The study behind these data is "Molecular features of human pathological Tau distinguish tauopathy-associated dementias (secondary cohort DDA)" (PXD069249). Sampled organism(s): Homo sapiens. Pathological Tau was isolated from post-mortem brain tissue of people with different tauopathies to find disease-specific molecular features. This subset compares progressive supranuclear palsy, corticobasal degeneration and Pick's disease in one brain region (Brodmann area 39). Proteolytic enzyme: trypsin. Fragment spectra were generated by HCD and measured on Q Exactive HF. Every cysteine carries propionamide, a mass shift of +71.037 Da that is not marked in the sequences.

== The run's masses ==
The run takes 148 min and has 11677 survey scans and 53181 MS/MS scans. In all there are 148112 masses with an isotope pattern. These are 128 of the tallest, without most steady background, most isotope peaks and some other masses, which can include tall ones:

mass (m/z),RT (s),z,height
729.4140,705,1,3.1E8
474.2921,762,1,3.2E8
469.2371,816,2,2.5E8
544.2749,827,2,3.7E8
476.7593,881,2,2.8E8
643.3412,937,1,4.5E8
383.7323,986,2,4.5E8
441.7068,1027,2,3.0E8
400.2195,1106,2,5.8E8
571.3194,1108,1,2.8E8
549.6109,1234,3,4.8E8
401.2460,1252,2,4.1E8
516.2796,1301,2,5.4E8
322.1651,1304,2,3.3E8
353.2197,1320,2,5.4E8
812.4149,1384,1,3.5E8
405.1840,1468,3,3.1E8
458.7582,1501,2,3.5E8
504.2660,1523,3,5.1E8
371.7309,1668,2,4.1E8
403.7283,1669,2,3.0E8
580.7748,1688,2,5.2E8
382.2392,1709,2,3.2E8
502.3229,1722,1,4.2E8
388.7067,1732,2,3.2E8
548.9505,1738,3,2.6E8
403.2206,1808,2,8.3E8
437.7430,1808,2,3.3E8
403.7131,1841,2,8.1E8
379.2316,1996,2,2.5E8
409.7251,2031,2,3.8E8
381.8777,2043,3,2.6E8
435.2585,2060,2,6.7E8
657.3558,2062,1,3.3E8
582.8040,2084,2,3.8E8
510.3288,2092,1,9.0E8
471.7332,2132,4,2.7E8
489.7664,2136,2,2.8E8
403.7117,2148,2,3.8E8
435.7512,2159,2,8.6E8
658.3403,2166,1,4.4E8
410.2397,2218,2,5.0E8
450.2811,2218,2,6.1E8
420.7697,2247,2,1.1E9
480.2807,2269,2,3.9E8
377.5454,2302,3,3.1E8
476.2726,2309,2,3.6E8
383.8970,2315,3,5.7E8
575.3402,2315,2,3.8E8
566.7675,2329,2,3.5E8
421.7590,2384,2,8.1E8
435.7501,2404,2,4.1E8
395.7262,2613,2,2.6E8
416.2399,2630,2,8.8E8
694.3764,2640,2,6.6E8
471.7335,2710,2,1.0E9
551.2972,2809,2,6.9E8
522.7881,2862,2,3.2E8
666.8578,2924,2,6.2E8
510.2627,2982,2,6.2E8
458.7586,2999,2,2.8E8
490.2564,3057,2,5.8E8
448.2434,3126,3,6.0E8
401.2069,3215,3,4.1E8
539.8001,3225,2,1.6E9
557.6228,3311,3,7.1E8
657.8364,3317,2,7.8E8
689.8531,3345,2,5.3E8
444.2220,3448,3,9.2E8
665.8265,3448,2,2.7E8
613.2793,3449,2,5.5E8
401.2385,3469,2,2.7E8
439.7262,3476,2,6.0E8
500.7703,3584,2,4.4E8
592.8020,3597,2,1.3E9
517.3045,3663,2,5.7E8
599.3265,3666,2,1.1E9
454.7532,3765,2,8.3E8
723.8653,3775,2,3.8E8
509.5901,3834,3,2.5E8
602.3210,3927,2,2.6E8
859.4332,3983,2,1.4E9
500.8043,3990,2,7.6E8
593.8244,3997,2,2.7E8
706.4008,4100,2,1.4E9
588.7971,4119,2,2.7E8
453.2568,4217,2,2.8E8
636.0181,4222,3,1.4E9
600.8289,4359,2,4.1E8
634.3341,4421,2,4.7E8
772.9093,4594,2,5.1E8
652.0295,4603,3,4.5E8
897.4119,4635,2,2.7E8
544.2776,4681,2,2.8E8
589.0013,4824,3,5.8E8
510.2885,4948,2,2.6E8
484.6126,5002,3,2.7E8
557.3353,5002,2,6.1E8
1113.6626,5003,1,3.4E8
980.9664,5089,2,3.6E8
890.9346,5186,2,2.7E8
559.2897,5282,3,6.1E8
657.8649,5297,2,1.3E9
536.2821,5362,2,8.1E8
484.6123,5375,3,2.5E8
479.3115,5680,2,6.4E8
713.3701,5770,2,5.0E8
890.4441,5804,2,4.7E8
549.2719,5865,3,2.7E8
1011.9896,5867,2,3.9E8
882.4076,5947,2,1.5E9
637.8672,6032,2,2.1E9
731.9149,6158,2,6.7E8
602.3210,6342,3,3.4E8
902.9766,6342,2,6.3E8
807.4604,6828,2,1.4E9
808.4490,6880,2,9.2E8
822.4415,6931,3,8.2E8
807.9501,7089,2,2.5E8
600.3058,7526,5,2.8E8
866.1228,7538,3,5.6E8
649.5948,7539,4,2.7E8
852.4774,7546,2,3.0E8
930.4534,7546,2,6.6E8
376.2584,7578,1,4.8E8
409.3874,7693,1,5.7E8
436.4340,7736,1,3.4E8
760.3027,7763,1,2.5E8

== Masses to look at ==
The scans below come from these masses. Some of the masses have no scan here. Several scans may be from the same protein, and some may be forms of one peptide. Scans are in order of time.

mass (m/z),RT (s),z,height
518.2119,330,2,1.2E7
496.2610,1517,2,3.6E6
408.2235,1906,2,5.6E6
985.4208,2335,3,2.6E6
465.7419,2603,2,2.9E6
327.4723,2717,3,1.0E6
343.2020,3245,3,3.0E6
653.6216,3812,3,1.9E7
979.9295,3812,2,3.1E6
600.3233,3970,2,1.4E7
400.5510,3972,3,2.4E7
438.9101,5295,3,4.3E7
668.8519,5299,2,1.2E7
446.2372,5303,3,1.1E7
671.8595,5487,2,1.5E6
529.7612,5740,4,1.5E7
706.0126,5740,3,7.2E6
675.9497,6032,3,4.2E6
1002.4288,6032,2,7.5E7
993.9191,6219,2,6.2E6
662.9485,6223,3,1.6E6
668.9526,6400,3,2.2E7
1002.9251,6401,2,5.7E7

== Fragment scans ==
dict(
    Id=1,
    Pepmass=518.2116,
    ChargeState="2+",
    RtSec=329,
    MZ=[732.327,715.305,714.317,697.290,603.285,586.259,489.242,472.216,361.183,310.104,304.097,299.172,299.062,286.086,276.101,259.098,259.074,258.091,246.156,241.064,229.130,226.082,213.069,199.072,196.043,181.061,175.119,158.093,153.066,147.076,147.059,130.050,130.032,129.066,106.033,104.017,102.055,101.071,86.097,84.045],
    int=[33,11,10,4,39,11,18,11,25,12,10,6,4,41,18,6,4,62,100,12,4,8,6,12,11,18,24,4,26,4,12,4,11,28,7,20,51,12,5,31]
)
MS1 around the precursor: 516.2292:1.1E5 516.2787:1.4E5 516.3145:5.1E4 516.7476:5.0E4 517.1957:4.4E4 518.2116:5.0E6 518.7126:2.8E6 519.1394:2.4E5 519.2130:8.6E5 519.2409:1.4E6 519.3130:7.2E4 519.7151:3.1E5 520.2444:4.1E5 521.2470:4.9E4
Matched peaks:
175.119: y1
246.156: y2
361.183: y3
489.242: y4
603.285: y5
732.327: y6
304.097: b2
158.093: y1-NH3
229.130: y2-NH3
472.216: y4-NH3
586.259: y5-NH3
714.317: y6-H2O
715.305: y6-NH3
286.086: b2-H2O
102.055: a1
276.101: a2
84.045: imm. E-H2O
101.071: imm. Q
Interpretation: ECENQDAR 99%
Protein: Versican core protein (VCAN, P13611)

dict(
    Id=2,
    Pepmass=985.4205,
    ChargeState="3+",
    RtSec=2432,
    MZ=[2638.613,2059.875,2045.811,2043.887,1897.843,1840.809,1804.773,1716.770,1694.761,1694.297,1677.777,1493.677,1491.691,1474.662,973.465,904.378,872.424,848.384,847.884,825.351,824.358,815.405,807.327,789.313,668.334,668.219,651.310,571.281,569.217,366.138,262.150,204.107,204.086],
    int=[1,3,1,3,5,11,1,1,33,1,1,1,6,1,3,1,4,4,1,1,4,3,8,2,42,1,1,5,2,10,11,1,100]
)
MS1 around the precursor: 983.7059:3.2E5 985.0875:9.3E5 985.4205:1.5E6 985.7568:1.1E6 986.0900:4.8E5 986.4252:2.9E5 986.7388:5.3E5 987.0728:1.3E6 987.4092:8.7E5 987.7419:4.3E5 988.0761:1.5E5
Matched peaks:
262.150: y2
571.281: y5
668.334: y6
815.405: y7
872.424: y8
973.465: y9
824.358: b7
651.310: y6-NH3
807.327: b7-NH3
904.378: b8-NH3
204.086: HexNAc
366.138: HexHexNAc
847.884: Y1²⁺
1491.691: Y0
1694.761: Y1
1897.843: Y2
2059.875: Y3
Interpretation: FENQTGFPPPDSR with an N-glycan of about 1461 Da, composition not settled, taking the precursor as the M+2 isotope peak 90%
Protein: Versican core protein (VCAN, P13611)

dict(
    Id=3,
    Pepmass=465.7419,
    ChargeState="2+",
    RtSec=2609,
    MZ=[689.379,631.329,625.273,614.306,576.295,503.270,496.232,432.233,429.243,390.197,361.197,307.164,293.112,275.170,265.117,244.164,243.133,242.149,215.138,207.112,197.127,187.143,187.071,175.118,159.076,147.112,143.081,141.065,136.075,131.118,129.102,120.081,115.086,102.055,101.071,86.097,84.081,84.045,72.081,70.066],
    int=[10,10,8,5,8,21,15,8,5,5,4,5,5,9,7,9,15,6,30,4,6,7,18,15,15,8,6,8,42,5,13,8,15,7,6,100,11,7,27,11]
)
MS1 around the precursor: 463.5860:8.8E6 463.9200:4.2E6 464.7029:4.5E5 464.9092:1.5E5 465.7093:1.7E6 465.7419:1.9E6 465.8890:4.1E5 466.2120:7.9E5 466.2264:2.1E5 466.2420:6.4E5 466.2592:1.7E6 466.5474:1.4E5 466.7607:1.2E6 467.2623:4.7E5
Matched peaks:
175.118: y1
361.197: y2
432.233: y3
503.270: y4
631.329: y5
187.071: b2
614.306: y5-NH3
159.076: a2
84.045: imm. E-H2O
86.097: imm. L/I
101.071: imm. Q
102.055: imm. E
Interpretation: GELQAAWR 99%
Protein: Versican core protein (VCAN, P13611)

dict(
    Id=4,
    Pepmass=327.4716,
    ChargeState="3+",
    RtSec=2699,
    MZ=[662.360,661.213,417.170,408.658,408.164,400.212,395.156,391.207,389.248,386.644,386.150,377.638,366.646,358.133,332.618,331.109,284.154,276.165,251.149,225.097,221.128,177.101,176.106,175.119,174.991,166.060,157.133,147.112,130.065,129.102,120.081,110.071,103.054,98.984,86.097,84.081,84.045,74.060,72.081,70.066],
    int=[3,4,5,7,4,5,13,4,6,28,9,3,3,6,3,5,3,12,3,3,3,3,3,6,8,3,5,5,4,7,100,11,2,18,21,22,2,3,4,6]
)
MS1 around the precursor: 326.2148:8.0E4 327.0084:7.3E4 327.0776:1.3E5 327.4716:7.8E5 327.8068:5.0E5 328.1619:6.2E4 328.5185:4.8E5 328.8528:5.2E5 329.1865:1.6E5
Matched peaks: -
Interpretation: unidentified

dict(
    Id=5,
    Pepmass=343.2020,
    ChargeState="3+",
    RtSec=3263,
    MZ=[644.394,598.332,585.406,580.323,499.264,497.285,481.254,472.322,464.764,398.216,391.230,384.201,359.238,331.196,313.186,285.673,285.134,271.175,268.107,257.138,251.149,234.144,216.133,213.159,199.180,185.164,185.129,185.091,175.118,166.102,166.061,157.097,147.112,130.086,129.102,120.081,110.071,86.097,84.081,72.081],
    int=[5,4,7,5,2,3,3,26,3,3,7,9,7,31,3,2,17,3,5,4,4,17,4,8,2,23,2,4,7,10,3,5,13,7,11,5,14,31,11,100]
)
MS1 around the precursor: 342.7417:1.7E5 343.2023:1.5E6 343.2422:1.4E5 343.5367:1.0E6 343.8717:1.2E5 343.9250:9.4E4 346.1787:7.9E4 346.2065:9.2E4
Matched peaks:
147.112: y1
234.144: y2
331.196: y3
166.102: y3²⁺
644.394: y6
391.230: y7²⁺
464.764: y8²⁺
384.201: b3
497.285: b4
598.332: b5
129.102: y1-H2O
130.086: y1-NH3
216.133: y2-H2O
313.186: y3-H2O
157.097: y3-H2O²⁺
580.323: b5-H2O
185.091: int(PS)
251.149: int(HL)
257.138: int(FH-CO)
285.134: int(FH)
398.216: int(FHL)
499.264: int(FHLT)
72.081: imm. V
84.081: imm. K-NH3
86.097: imm. L/I
110.071: imm. H
120.081: imm. F
Interpretation: VFHLTVPSK 99%
Protein: Versican core protein (VCAN, P13611)

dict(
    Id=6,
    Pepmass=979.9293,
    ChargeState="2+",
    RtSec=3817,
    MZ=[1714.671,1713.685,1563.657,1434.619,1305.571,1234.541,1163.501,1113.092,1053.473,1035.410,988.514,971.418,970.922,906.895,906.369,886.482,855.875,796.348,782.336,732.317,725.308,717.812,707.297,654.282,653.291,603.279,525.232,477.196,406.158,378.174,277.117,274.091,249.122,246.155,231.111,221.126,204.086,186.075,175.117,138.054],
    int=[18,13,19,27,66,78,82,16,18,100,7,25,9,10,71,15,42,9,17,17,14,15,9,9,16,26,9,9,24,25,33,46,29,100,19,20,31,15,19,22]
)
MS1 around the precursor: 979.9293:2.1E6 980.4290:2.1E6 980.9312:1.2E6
Compared with scan 1, this peptide measures about 923.44 Da heavier. Recurring here: that scan's y1, y2, y5 and y6.
Matched peaks:
175.117: y1
246.155: y2
603.279: y5
732.317: y6
906.369: y7
1035.410: y8
1163.501: y9
1234.541: y10
1305.571: y11
653.291: y11²⁺
1434.619: y12
717.812: y12²⁺
1563.657: y13
782.336: y13²⁺
855.875: y14²⁺
249.122: b2
525.232: b4
654.282: b5
725.308: b6
796.348: b7
1053.473: b9
1713.685: b14
231.111: b2-H2O
378.174: b3-H2O
707.297: b6-H2O
221.126: a2
970.922: p-H2O²⁺
971.418: p-NH3²⁺
277.117: int(FE)
406.158: int(FEE)
477.196: int(FEEA)
Interpretation: FTFEEAAKECENQDAR 99%
Protein: Versican core protein (VCAN, P13611)

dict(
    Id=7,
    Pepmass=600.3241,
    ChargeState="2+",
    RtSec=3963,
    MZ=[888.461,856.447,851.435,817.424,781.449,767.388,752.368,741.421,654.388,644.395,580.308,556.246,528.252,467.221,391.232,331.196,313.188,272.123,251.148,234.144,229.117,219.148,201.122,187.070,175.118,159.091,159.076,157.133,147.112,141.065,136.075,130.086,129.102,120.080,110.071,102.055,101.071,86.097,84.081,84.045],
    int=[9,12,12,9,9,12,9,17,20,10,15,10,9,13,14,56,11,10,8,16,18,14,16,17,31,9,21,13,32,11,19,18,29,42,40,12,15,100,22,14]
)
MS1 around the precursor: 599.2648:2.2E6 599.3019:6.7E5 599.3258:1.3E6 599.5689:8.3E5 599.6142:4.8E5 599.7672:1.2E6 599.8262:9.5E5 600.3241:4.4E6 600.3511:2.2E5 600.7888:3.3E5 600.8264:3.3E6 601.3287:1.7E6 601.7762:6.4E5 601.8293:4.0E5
Relative to scan 5, this peptide measures about 172.05 Da heavier. Recurring here: scan 5's y1, y2, y3, y6 and y7²⁺. Shifted by that mass: scan 5's b3 to 556.246 (b5 here).
Matched peaks:
147.112: y1
234.144: y2
331.196: y3
644.395: y6
781.449: y7
391.232: y7²⁺
272.123: b3
556.246: b5
129.102: y1-H2O
130.086: y1-NH3
313.188: y3-H2O
752.368: b7-H2O
851.435: b8-H2O
528.252: a5
201.122: int(TV)
251.148: int(HL)
84.081: imm. K-NH3
86.097: imm. L/I
110.071: imm. H
120.080: imm. F
Interpretation: GDVFHLTVPSK 99%
Protein: Versican core protein (VCAN, P13611)

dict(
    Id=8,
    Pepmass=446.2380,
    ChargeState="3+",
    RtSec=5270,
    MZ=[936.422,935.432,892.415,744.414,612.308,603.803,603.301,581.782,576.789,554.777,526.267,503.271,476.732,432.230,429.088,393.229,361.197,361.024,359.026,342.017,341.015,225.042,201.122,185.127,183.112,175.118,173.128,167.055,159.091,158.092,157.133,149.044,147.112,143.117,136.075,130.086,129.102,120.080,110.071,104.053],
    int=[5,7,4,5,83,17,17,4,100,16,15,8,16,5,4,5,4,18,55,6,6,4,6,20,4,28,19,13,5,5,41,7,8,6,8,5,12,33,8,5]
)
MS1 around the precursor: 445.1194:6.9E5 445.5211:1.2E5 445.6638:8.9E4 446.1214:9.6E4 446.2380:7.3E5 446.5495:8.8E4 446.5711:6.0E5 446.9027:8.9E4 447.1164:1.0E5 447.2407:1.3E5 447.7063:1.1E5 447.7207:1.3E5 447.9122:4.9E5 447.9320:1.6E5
Compared with scan 3, this peptide measures about 406.22 Da heavier. Shared peaks include scan 3's y1, y2, y3 and y4.
Matched peaks:
175.118: y1
361.197: y2
432.230: y3
503.271: y4
744.414: y6
476.732: y8²⁺
526.267: y9²⁺
576.789: y10²⁺
612.308: y11²⁺
185.127: b2
158.092: y1-NH3
935.432: y8-NH3
603.301: y11-H2O²⁺
157.133: a2
173.128: int(TV-CO)
183.112: int(TV-H2O)
201.122: int(TV)
159.091: imm. W
603.803: y11-H2O²⁺ M+1
Interpretation: LATVGELQAAWR with a sodium ion in place of a proton (+21.982 Da) (unlocalised) 90%
Protein: Versican core protein (VCAN, P13611)

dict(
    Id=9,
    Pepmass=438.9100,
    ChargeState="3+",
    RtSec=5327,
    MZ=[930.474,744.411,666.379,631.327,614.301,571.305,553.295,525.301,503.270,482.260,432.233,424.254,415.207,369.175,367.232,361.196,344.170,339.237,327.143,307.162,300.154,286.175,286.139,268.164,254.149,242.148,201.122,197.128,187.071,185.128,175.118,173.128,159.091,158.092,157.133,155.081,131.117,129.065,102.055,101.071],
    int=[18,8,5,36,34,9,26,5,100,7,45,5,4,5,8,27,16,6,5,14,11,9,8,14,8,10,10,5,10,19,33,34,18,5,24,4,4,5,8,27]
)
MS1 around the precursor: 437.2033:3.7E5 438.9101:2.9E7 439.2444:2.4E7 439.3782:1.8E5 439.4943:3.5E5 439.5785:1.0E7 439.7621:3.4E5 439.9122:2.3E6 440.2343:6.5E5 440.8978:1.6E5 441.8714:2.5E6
Compared with scan 8, this peptide measures about 21.98 Da lighter. Recurring here: that scan's b2, y1, y2, y3, y4 and y6.
Matched peaks:
175.118: y1
361.196: y2
432.233: y3
503.270: y4
631.327: y5
744.411: y6
930.474: y8
185.128: b2
286.175: b3
571.305: b6
158.092: y1-NH3
344.170: y2-NH3
415.207: y3-NH3
614.301: y5-NH3
268.164: b3-H2O
367.232: b4-H2O
424.254: b5-H2O
553.295: b6-H2O
666.379: b7-H2O
157.133: a2
173.128: int(TV-CO)
187.071: int(GE)
201.122: int(TV)
242.148: int(LQ)
286.139: int(VGE)
300.154: int(GEL)
101.071: imm. Q
102.055: imm. E
159.091: imm. W
Interpretation: LATVGELQAAWR 99%
Protein: Versican core protein (VCAN, P13611)

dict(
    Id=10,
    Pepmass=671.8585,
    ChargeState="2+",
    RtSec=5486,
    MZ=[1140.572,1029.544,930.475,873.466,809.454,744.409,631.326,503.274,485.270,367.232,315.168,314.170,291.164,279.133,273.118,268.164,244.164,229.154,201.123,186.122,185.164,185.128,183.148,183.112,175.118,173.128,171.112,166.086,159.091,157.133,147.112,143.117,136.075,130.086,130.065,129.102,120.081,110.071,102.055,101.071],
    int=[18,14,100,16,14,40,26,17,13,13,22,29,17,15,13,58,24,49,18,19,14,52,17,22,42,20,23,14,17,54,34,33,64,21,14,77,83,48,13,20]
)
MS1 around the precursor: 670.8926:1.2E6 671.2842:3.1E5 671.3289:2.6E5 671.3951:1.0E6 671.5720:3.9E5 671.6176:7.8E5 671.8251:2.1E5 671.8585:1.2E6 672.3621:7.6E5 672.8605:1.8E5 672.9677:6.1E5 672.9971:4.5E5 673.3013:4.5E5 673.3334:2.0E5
Compared with scan 9, the neutral mass is about 27.99 Da heavier. Shared peaks include scan 9's b2, y1, y4, y5, y6 and y8. Moved by the same mass: that scan's b3 to 314.170.
Matched peaks:
175.118: y1
503.274: y4
631.326: y5
744.409: y6
930.475: y8
1029.544: y9
185.128: b2
314.170: b3
1140.572: y10-H2O
157.133: a2
101.071: imm. Q
102.055: imm. E
159.091: imm. W
Interpretation: LAT[Formyl]VGELQAAWR 85%
Protein: Versican core protein (VCAN, P13611)

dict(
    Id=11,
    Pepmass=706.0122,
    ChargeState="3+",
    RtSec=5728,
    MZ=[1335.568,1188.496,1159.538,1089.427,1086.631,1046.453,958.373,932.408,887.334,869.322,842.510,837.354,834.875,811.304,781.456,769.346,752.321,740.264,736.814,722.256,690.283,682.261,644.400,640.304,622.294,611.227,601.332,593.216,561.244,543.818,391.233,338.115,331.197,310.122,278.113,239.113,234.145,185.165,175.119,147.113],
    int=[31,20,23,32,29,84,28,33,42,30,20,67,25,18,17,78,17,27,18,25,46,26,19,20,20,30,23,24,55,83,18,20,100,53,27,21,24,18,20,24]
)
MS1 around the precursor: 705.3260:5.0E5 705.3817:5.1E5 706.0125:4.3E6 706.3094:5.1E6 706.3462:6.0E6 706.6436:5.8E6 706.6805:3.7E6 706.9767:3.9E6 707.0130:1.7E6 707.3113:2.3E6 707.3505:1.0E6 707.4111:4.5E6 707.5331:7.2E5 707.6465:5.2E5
Against scan 7, the neutral mass is about 916.38 Da heavier. The peaks in common include that scan's y1, y2, y3, y6, y7 and y7²⁺. Moved by the same mass: scan 7's b3 to 1188.496 (b10 here).
Matched peaks:
147.113: y1
234.145: y2
331.197: y3
644.400: y6
781.456: y7
391.233: y7²⁺
338.115: b2
1089.427: b9
1188.496: b10
1335.568: b11
736.814: b12²⁺
834.875: b14-H2O²⁺
310.122: a2
Interpretation: CYVDHLDGDVFHLTVPSK 90%
Protein: Versican core protein (VCAN, P13611)

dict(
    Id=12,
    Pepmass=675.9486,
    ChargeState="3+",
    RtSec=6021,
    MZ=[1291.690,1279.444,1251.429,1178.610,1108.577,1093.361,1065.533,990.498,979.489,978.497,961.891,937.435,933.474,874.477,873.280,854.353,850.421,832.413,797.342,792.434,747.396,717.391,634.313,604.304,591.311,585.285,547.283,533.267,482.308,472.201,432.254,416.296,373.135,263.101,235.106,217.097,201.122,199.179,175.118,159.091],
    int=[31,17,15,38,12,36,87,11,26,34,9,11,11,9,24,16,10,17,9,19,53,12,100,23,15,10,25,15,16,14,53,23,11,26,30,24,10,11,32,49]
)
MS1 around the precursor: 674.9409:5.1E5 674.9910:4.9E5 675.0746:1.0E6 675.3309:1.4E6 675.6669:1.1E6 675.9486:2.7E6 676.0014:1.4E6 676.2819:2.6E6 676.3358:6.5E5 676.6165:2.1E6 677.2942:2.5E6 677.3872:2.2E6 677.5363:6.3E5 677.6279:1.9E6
Matched peaks:
175.118: y1
432.254: y4
547.283: y5
634.313: y6
747.396: y7
933.474: y8
990.498: y9
854.353: y14²⁺
873.280: b7
1093.361: b9
1279.444: b10
201.122: int(LS)
235.106: int(FD-CO)
263.101: int(FD)
159.091: imm. W
Interpretation: NGFDQCDYGWLSDASVR with a sodium ion in place of a proton (+21.982 Da); the site is not settled 90%
Protein: Versican core protein (VCAN, P13611)

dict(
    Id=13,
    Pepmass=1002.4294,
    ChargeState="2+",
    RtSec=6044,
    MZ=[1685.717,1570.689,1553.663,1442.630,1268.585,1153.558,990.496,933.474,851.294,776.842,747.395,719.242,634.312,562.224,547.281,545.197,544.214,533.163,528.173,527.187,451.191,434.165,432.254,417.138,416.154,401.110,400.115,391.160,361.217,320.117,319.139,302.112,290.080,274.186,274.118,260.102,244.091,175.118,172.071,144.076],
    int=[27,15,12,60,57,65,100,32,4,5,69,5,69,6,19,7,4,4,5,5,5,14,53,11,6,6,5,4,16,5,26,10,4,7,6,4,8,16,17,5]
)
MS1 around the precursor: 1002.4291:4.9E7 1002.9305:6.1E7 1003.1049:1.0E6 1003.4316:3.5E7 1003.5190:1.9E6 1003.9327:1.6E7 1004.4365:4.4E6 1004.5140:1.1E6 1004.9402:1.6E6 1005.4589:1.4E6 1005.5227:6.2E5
Against scan 12, the neutral mass is about 21.98 Da lighter. Shared peaks include that scan's y1, y4, y5, y6, y7, y8 and y9. Shifted by that mass: scan 12's b7 to 851.294.
Matched peaks:
175.118: y1
274.186: y2
361.217: y3
432.254: y4
547.281: y5
634.312: y6
747.395: y7
933.474: y8
990.496: y9
1153.558: y10
1268.585: y11
1442.630: y12
1570.689: y13
1685.717: y14
172.071: b2
319.139: b3
434.165: b4
562.224: b5
851.294: b7
1553.663: y13-NH3
776.842: y13-H2O²⁺
302.112: b3-NH3
416.154: b4-H2O
417.138: b4-NH3
544.214: b5-H2O
545.197: b5-NH3
719.242: b6-NH3
144.076: a2
244.091: int(DQ)
290.080: int(CD)
391.160: int(FDQ)
533.163: int(DQCD)
Interpretation: NGFDQCDYGWLSDASVR 99%
Protein: Versican core protein (VCAN, P13611)

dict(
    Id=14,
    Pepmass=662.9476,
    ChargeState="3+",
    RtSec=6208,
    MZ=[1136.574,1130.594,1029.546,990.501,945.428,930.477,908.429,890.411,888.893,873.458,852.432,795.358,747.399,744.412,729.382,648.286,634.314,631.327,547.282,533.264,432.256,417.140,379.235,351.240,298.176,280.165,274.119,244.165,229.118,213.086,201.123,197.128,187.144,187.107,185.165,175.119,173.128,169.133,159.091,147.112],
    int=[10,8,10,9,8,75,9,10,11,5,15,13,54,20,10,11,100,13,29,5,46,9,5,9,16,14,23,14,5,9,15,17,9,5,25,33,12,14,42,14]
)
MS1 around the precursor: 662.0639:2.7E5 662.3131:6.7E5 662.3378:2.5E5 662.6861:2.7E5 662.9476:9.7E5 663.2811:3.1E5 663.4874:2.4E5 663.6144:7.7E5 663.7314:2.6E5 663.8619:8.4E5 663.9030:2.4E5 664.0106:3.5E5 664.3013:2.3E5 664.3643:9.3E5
Compared with scan 13, the neutral mass is about 17.02 Da lighter. The peaks in common include that scan's y1, y4, y5, y6, y7 and y9. Shifted by that mass: that scan's b4 to 417.140.
Matched peaks:
175.119: y1
432.256: y4
547.282: y5
634.314: y6
747.399: y7
990.501: y9
417.140: b4
729.382: y7-H2O
274.119: a3
173.128: int(LS-CO)
187.107: int(SV)
201.123: int(LS)
159.091: imm. W
Interpretation: N[Ammonia-loss]GFDQCDYGWLSDASVR 70%
Protein: Versican core protein (VCAN, P13611), if the peptide is right

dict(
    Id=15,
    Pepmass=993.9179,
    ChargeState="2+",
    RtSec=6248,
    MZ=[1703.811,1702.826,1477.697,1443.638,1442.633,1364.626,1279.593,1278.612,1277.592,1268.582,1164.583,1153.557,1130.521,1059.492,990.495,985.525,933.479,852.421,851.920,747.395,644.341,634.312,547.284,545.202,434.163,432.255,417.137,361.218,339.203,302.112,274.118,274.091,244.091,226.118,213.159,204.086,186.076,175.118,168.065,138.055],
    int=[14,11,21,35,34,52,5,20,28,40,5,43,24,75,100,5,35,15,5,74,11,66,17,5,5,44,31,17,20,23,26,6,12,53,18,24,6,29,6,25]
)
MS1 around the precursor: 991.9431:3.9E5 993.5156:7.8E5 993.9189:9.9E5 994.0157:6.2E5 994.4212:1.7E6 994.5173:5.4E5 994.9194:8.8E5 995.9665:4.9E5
Against scan 13, this peptide measures about 17.02 Da lighter. Shared peaks include scan 13's y5, y6, y7, y8, y9, y10, y11 and y12. Moved by the same mass: scan 13's b3 to 302.112, b4 to 417.137, b5 to 545.202.
Matched peaks:
175.118: y1
361.218: y3
432.255: y4
547.284: y5
634.312: y6
747.395: y7
933.479: y8
990.495: y9
1153.557: y10
1268.582: y11
1442.633: y12
302.112: b3
417.137: b4
545.202: b5
274.118: a3
244.091: int(DQ)
1443.638: y12 M+1
Interpretation: N[Ammonia-loss]GFDQCDYGWLSDASVR 70%
Protein: Versican core protein (VCAN, P13611), if the peptide is right

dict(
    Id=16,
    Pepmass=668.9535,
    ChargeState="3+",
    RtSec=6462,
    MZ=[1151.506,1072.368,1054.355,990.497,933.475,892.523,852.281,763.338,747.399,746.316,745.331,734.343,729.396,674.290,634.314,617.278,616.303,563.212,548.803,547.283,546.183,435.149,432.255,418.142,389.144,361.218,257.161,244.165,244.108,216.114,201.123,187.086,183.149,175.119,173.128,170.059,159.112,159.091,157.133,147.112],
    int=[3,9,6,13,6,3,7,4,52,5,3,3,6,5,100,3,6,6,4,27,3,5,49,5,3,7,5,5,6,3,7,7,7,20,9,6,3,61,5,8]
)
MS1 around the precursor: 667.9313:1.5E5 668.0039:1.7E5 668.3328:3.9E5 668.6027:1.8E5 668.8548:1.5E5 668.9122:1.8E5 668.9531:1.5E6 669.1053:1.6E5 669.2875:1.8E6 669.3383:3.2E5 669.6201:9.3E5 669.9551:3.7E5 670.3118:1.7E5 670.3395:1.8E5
Compared with scan 13, the neutral mass is about 0.99 Da heavier. Shared peaks include that scan's y1, y3, y4, y5, y6, y7, y8 and y9. Shifted by that mass: that scan's b4 to 435.149, b5 to 563.212, b7 to 852.281.
Matched peaks:
175.119: y1
361.218: y3
432.255: y4
547.283: y5
634.314: y6
747.399: y7
933.475: y8
990.497: y9
435.149: b4
563.212: b5
852.281: b7
1072.368: b9
257.161: y2-NH3
616.303: y6-H2O
546.183: b5-NH3
1054.355: b9-H2O
173.128: int(LS-CO)
201.123: int(LS)
216.114: int(GW-CO)
244.108: int(GW)
159.091: imm. W
Interpretation: N[Deamidated]GFDQCDYGWLSDASVR 95%
Protein: Versican core protein (VCAN, P13611)

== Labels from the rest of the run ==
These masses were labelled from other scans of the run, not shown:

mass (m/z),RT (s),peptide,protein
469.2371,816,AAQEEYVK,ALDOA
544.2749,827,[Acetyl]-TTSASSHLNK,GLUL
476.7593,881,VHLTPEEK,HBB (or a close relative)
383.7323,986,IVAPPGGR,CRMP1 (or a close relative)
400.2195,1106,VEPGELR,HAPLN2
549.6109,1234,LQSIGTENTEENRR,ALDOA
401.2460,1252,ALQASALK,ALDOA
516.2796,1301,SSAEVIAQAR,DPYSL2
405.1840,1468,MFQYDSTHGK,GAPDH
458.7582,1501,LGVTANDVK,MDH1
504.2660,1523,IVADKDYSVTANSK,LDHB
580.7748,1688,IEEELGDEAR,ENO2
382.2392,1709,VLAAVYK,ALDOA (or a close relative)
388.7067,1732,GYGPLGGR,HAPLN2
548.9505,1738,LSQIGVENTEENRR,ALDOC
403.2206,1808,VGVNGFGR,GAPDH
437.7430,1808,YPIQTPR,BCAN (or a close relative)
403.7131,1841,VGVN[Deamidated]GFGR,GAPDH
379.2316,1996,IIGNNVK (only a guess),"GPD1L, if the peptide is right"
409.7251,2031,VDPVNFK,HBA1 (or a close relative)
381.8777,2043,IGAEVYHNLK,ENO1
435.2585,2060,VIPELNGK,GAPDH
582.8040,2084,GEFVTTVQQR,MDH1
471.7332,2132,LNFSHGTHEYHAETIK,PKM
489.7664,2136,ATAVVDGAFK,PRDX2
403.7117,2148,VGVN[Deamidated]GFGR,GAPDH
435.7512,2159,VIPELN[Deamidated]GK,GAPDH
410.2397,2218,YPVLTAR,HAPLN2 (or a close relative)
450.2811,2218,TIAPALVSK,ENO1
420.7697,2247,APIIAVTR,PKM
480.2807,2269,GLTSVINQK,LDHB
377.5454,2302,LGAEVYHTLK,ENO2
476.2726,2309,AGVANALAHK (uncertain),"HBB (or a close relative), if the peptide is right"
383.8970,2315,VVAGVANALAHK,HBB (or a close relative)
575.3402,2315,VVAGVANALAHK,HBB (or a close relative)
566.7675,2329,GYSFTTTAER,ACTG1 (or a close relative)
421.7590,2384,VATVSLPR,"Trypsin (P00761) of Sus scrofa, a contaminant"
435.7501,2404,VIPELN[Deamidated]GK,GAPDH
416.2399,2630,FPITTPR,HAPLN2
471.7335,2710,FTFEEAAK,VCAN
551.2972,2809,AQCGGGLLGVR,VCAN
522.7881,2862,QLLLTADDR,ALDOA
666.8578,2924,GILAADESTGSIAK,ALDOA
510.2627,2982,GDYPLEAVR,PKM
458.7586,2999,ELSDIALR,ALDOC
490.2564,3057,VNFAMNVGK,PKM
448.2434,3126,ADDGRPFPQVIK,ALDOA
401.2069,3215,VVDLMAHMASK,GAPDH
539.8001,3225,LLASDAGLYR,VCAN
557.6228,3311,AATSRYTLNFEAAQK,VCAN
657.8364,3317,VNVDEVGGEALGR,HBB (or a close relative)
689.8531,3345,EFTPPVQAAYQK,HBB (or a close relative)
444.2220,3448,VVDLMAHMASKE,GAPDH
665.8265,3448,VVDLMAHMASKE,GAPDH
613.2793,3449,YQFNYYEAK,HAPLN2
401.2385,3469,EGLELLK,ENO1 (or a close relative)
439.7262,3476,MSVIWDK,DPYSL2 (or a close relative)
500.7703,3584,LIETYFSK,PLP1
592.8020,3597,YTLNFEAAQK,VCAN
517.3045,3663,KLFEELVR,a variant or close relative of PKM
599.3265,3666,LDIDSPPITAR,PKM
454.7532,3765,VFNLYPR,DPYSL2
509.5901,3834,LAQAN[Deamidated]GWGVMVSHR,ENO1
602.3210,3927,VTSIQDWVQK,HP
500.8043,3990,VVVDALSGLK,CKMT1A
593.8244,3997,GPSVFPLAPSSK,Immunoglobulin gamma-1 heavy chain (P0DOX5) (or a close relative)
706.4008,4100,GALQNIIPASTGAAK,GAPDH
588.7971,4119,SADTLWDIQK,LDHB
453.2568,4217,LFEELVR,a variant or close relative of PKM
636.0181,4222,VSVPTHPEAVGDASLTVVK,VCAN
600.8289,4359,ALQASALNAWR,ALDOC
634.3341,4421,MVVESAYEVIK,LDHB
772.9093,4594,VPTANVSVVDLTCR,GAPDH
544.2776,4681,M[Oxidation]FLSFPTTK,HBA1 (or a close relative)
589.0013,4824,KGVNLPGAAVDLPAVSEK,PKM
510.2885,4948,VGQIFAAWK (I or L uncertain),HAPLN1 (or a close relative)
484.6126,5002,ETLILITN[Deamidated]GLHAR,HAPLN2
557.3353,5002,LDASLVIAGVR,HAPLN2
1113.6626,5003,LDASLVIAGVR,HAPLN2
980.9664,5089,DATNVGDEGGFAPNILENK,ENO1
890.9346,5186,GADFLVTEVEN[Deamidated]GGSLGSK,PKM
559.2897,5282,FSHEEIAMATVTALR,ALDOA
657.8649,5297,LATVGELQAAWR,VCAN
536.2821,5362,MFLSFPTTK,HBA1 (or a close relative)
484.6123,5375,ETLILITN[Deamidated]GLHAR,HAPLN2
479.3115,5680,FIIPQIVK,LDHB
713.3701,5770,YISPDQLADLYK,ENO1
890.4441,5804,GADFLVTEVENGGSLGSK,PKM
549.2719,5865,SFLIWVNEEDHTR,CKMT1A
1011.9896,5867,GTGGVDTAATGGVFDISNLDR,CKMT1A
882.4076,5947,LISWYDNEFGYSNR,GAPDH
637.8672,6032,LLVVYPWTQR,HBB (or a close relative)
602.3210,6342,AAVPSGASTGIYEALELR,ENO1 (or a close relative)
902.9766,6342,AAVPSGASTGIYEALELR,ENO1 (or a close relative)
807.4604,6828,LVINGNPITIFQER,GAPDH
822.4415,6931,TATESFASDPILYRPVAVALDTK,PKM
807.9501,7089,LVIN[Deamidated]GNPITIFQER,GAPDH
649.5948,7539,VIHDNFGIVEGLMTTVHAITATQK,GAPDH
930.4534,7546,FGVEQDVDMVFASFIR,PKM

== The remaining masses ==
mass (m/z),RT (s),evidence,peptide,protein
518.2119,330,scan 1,ECENQDAR,VCAN
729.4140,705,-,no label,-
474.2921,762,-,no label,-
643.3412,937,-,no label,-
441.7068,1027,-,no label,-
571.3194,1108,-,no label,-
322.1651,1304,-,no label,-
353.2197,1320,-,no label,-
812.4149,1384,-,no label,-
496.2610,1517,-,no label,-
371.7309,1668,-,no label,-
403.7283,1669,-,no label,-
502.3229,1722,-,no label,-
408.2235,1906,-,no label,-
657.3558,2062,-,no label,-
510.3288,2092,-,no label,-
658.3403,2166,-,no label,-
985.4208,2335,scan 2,"FENQTGFPPPDSR, glycosylated (about 1461 Da of glycan, composition uncertain), taking the precursor as the M+2 isotope peak",VCAN
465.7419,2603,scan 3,GELQAAWR,VCAN
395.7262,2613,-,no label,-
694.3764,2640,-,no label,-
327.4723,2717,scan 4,no label,-
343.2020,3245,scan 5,VFHLTVPSK,VCAN
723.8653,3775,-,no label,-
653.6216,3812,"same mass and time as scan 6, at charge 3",FTFEEAAKECENQDAR,VCAN
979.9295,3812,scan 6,FTFEEAAKECENQDAR,VCAN
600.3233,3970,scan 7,GDVFHLTVPSK,VCAN
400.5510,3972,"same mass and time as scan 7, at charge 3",GDVFHLTVPSK,VCAN
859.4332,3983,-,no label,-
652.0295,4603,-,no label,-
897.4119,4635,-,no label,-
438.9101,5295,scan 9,LATVGELQAAWR,VCAN
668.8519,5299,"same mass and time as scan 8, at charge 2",LATVGELQAAWR + a sodium ion in place of a proton (+21.982 Da) (site open),VCAN
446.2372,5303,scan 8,LATVGELQAAWR + a sodium ion in place of a proton (+21.982 Da) (site open),VCAN
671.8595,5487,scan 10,LAT[Formyl]VGELQAAWR,VCAN
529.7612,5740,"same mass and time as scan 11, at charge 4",CYVDHLDGDVFHLTVPSK,VCAN
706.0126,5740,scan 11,CYVDHLDGDVFHLTVPSK,VCAN
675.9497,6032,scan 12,"NGFDQCDYGWLSDASVR, carrying a sodium ion in place of a proton (+21.982 Da) at an undetermined site",VCAN
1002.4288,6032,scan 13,NGFDQCDYGWLSDASVR,VCAN
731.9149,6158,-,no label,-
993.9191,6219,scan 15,N[Ammonia-loss]GFDQCDYGWLSDASVR (uncertain),"VCAN, if the peptide is right"
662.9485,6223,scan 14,N[Ammonia-loss]GFDQCDYGWLSDASVR (uncertain),"VCAN, if the peptide is right"
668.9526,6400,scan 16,N[Deamidated]GFDQCDYGWLSDASVR,VCAN
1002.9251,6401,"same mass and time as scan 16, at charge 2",N[Deamidated]GFDQCDYGWLSDASVR,VCAN
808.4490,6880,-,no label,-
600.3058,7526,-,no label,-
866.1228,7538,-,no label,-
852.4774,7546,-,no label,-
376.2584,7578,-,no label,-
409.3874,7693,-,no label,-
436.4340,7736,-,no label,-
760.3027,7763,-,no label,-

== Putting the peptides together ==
- Scans 1, 2, 3, 5, 6, 7, 8, 9, 10, 11, 12, 13 and 16: 9 peptides of Versican core protein (VCAN, P13611). These scans cover residues 243-305 and 328-340 of its 3396 residues. Scans 14 and 15 may belong here too.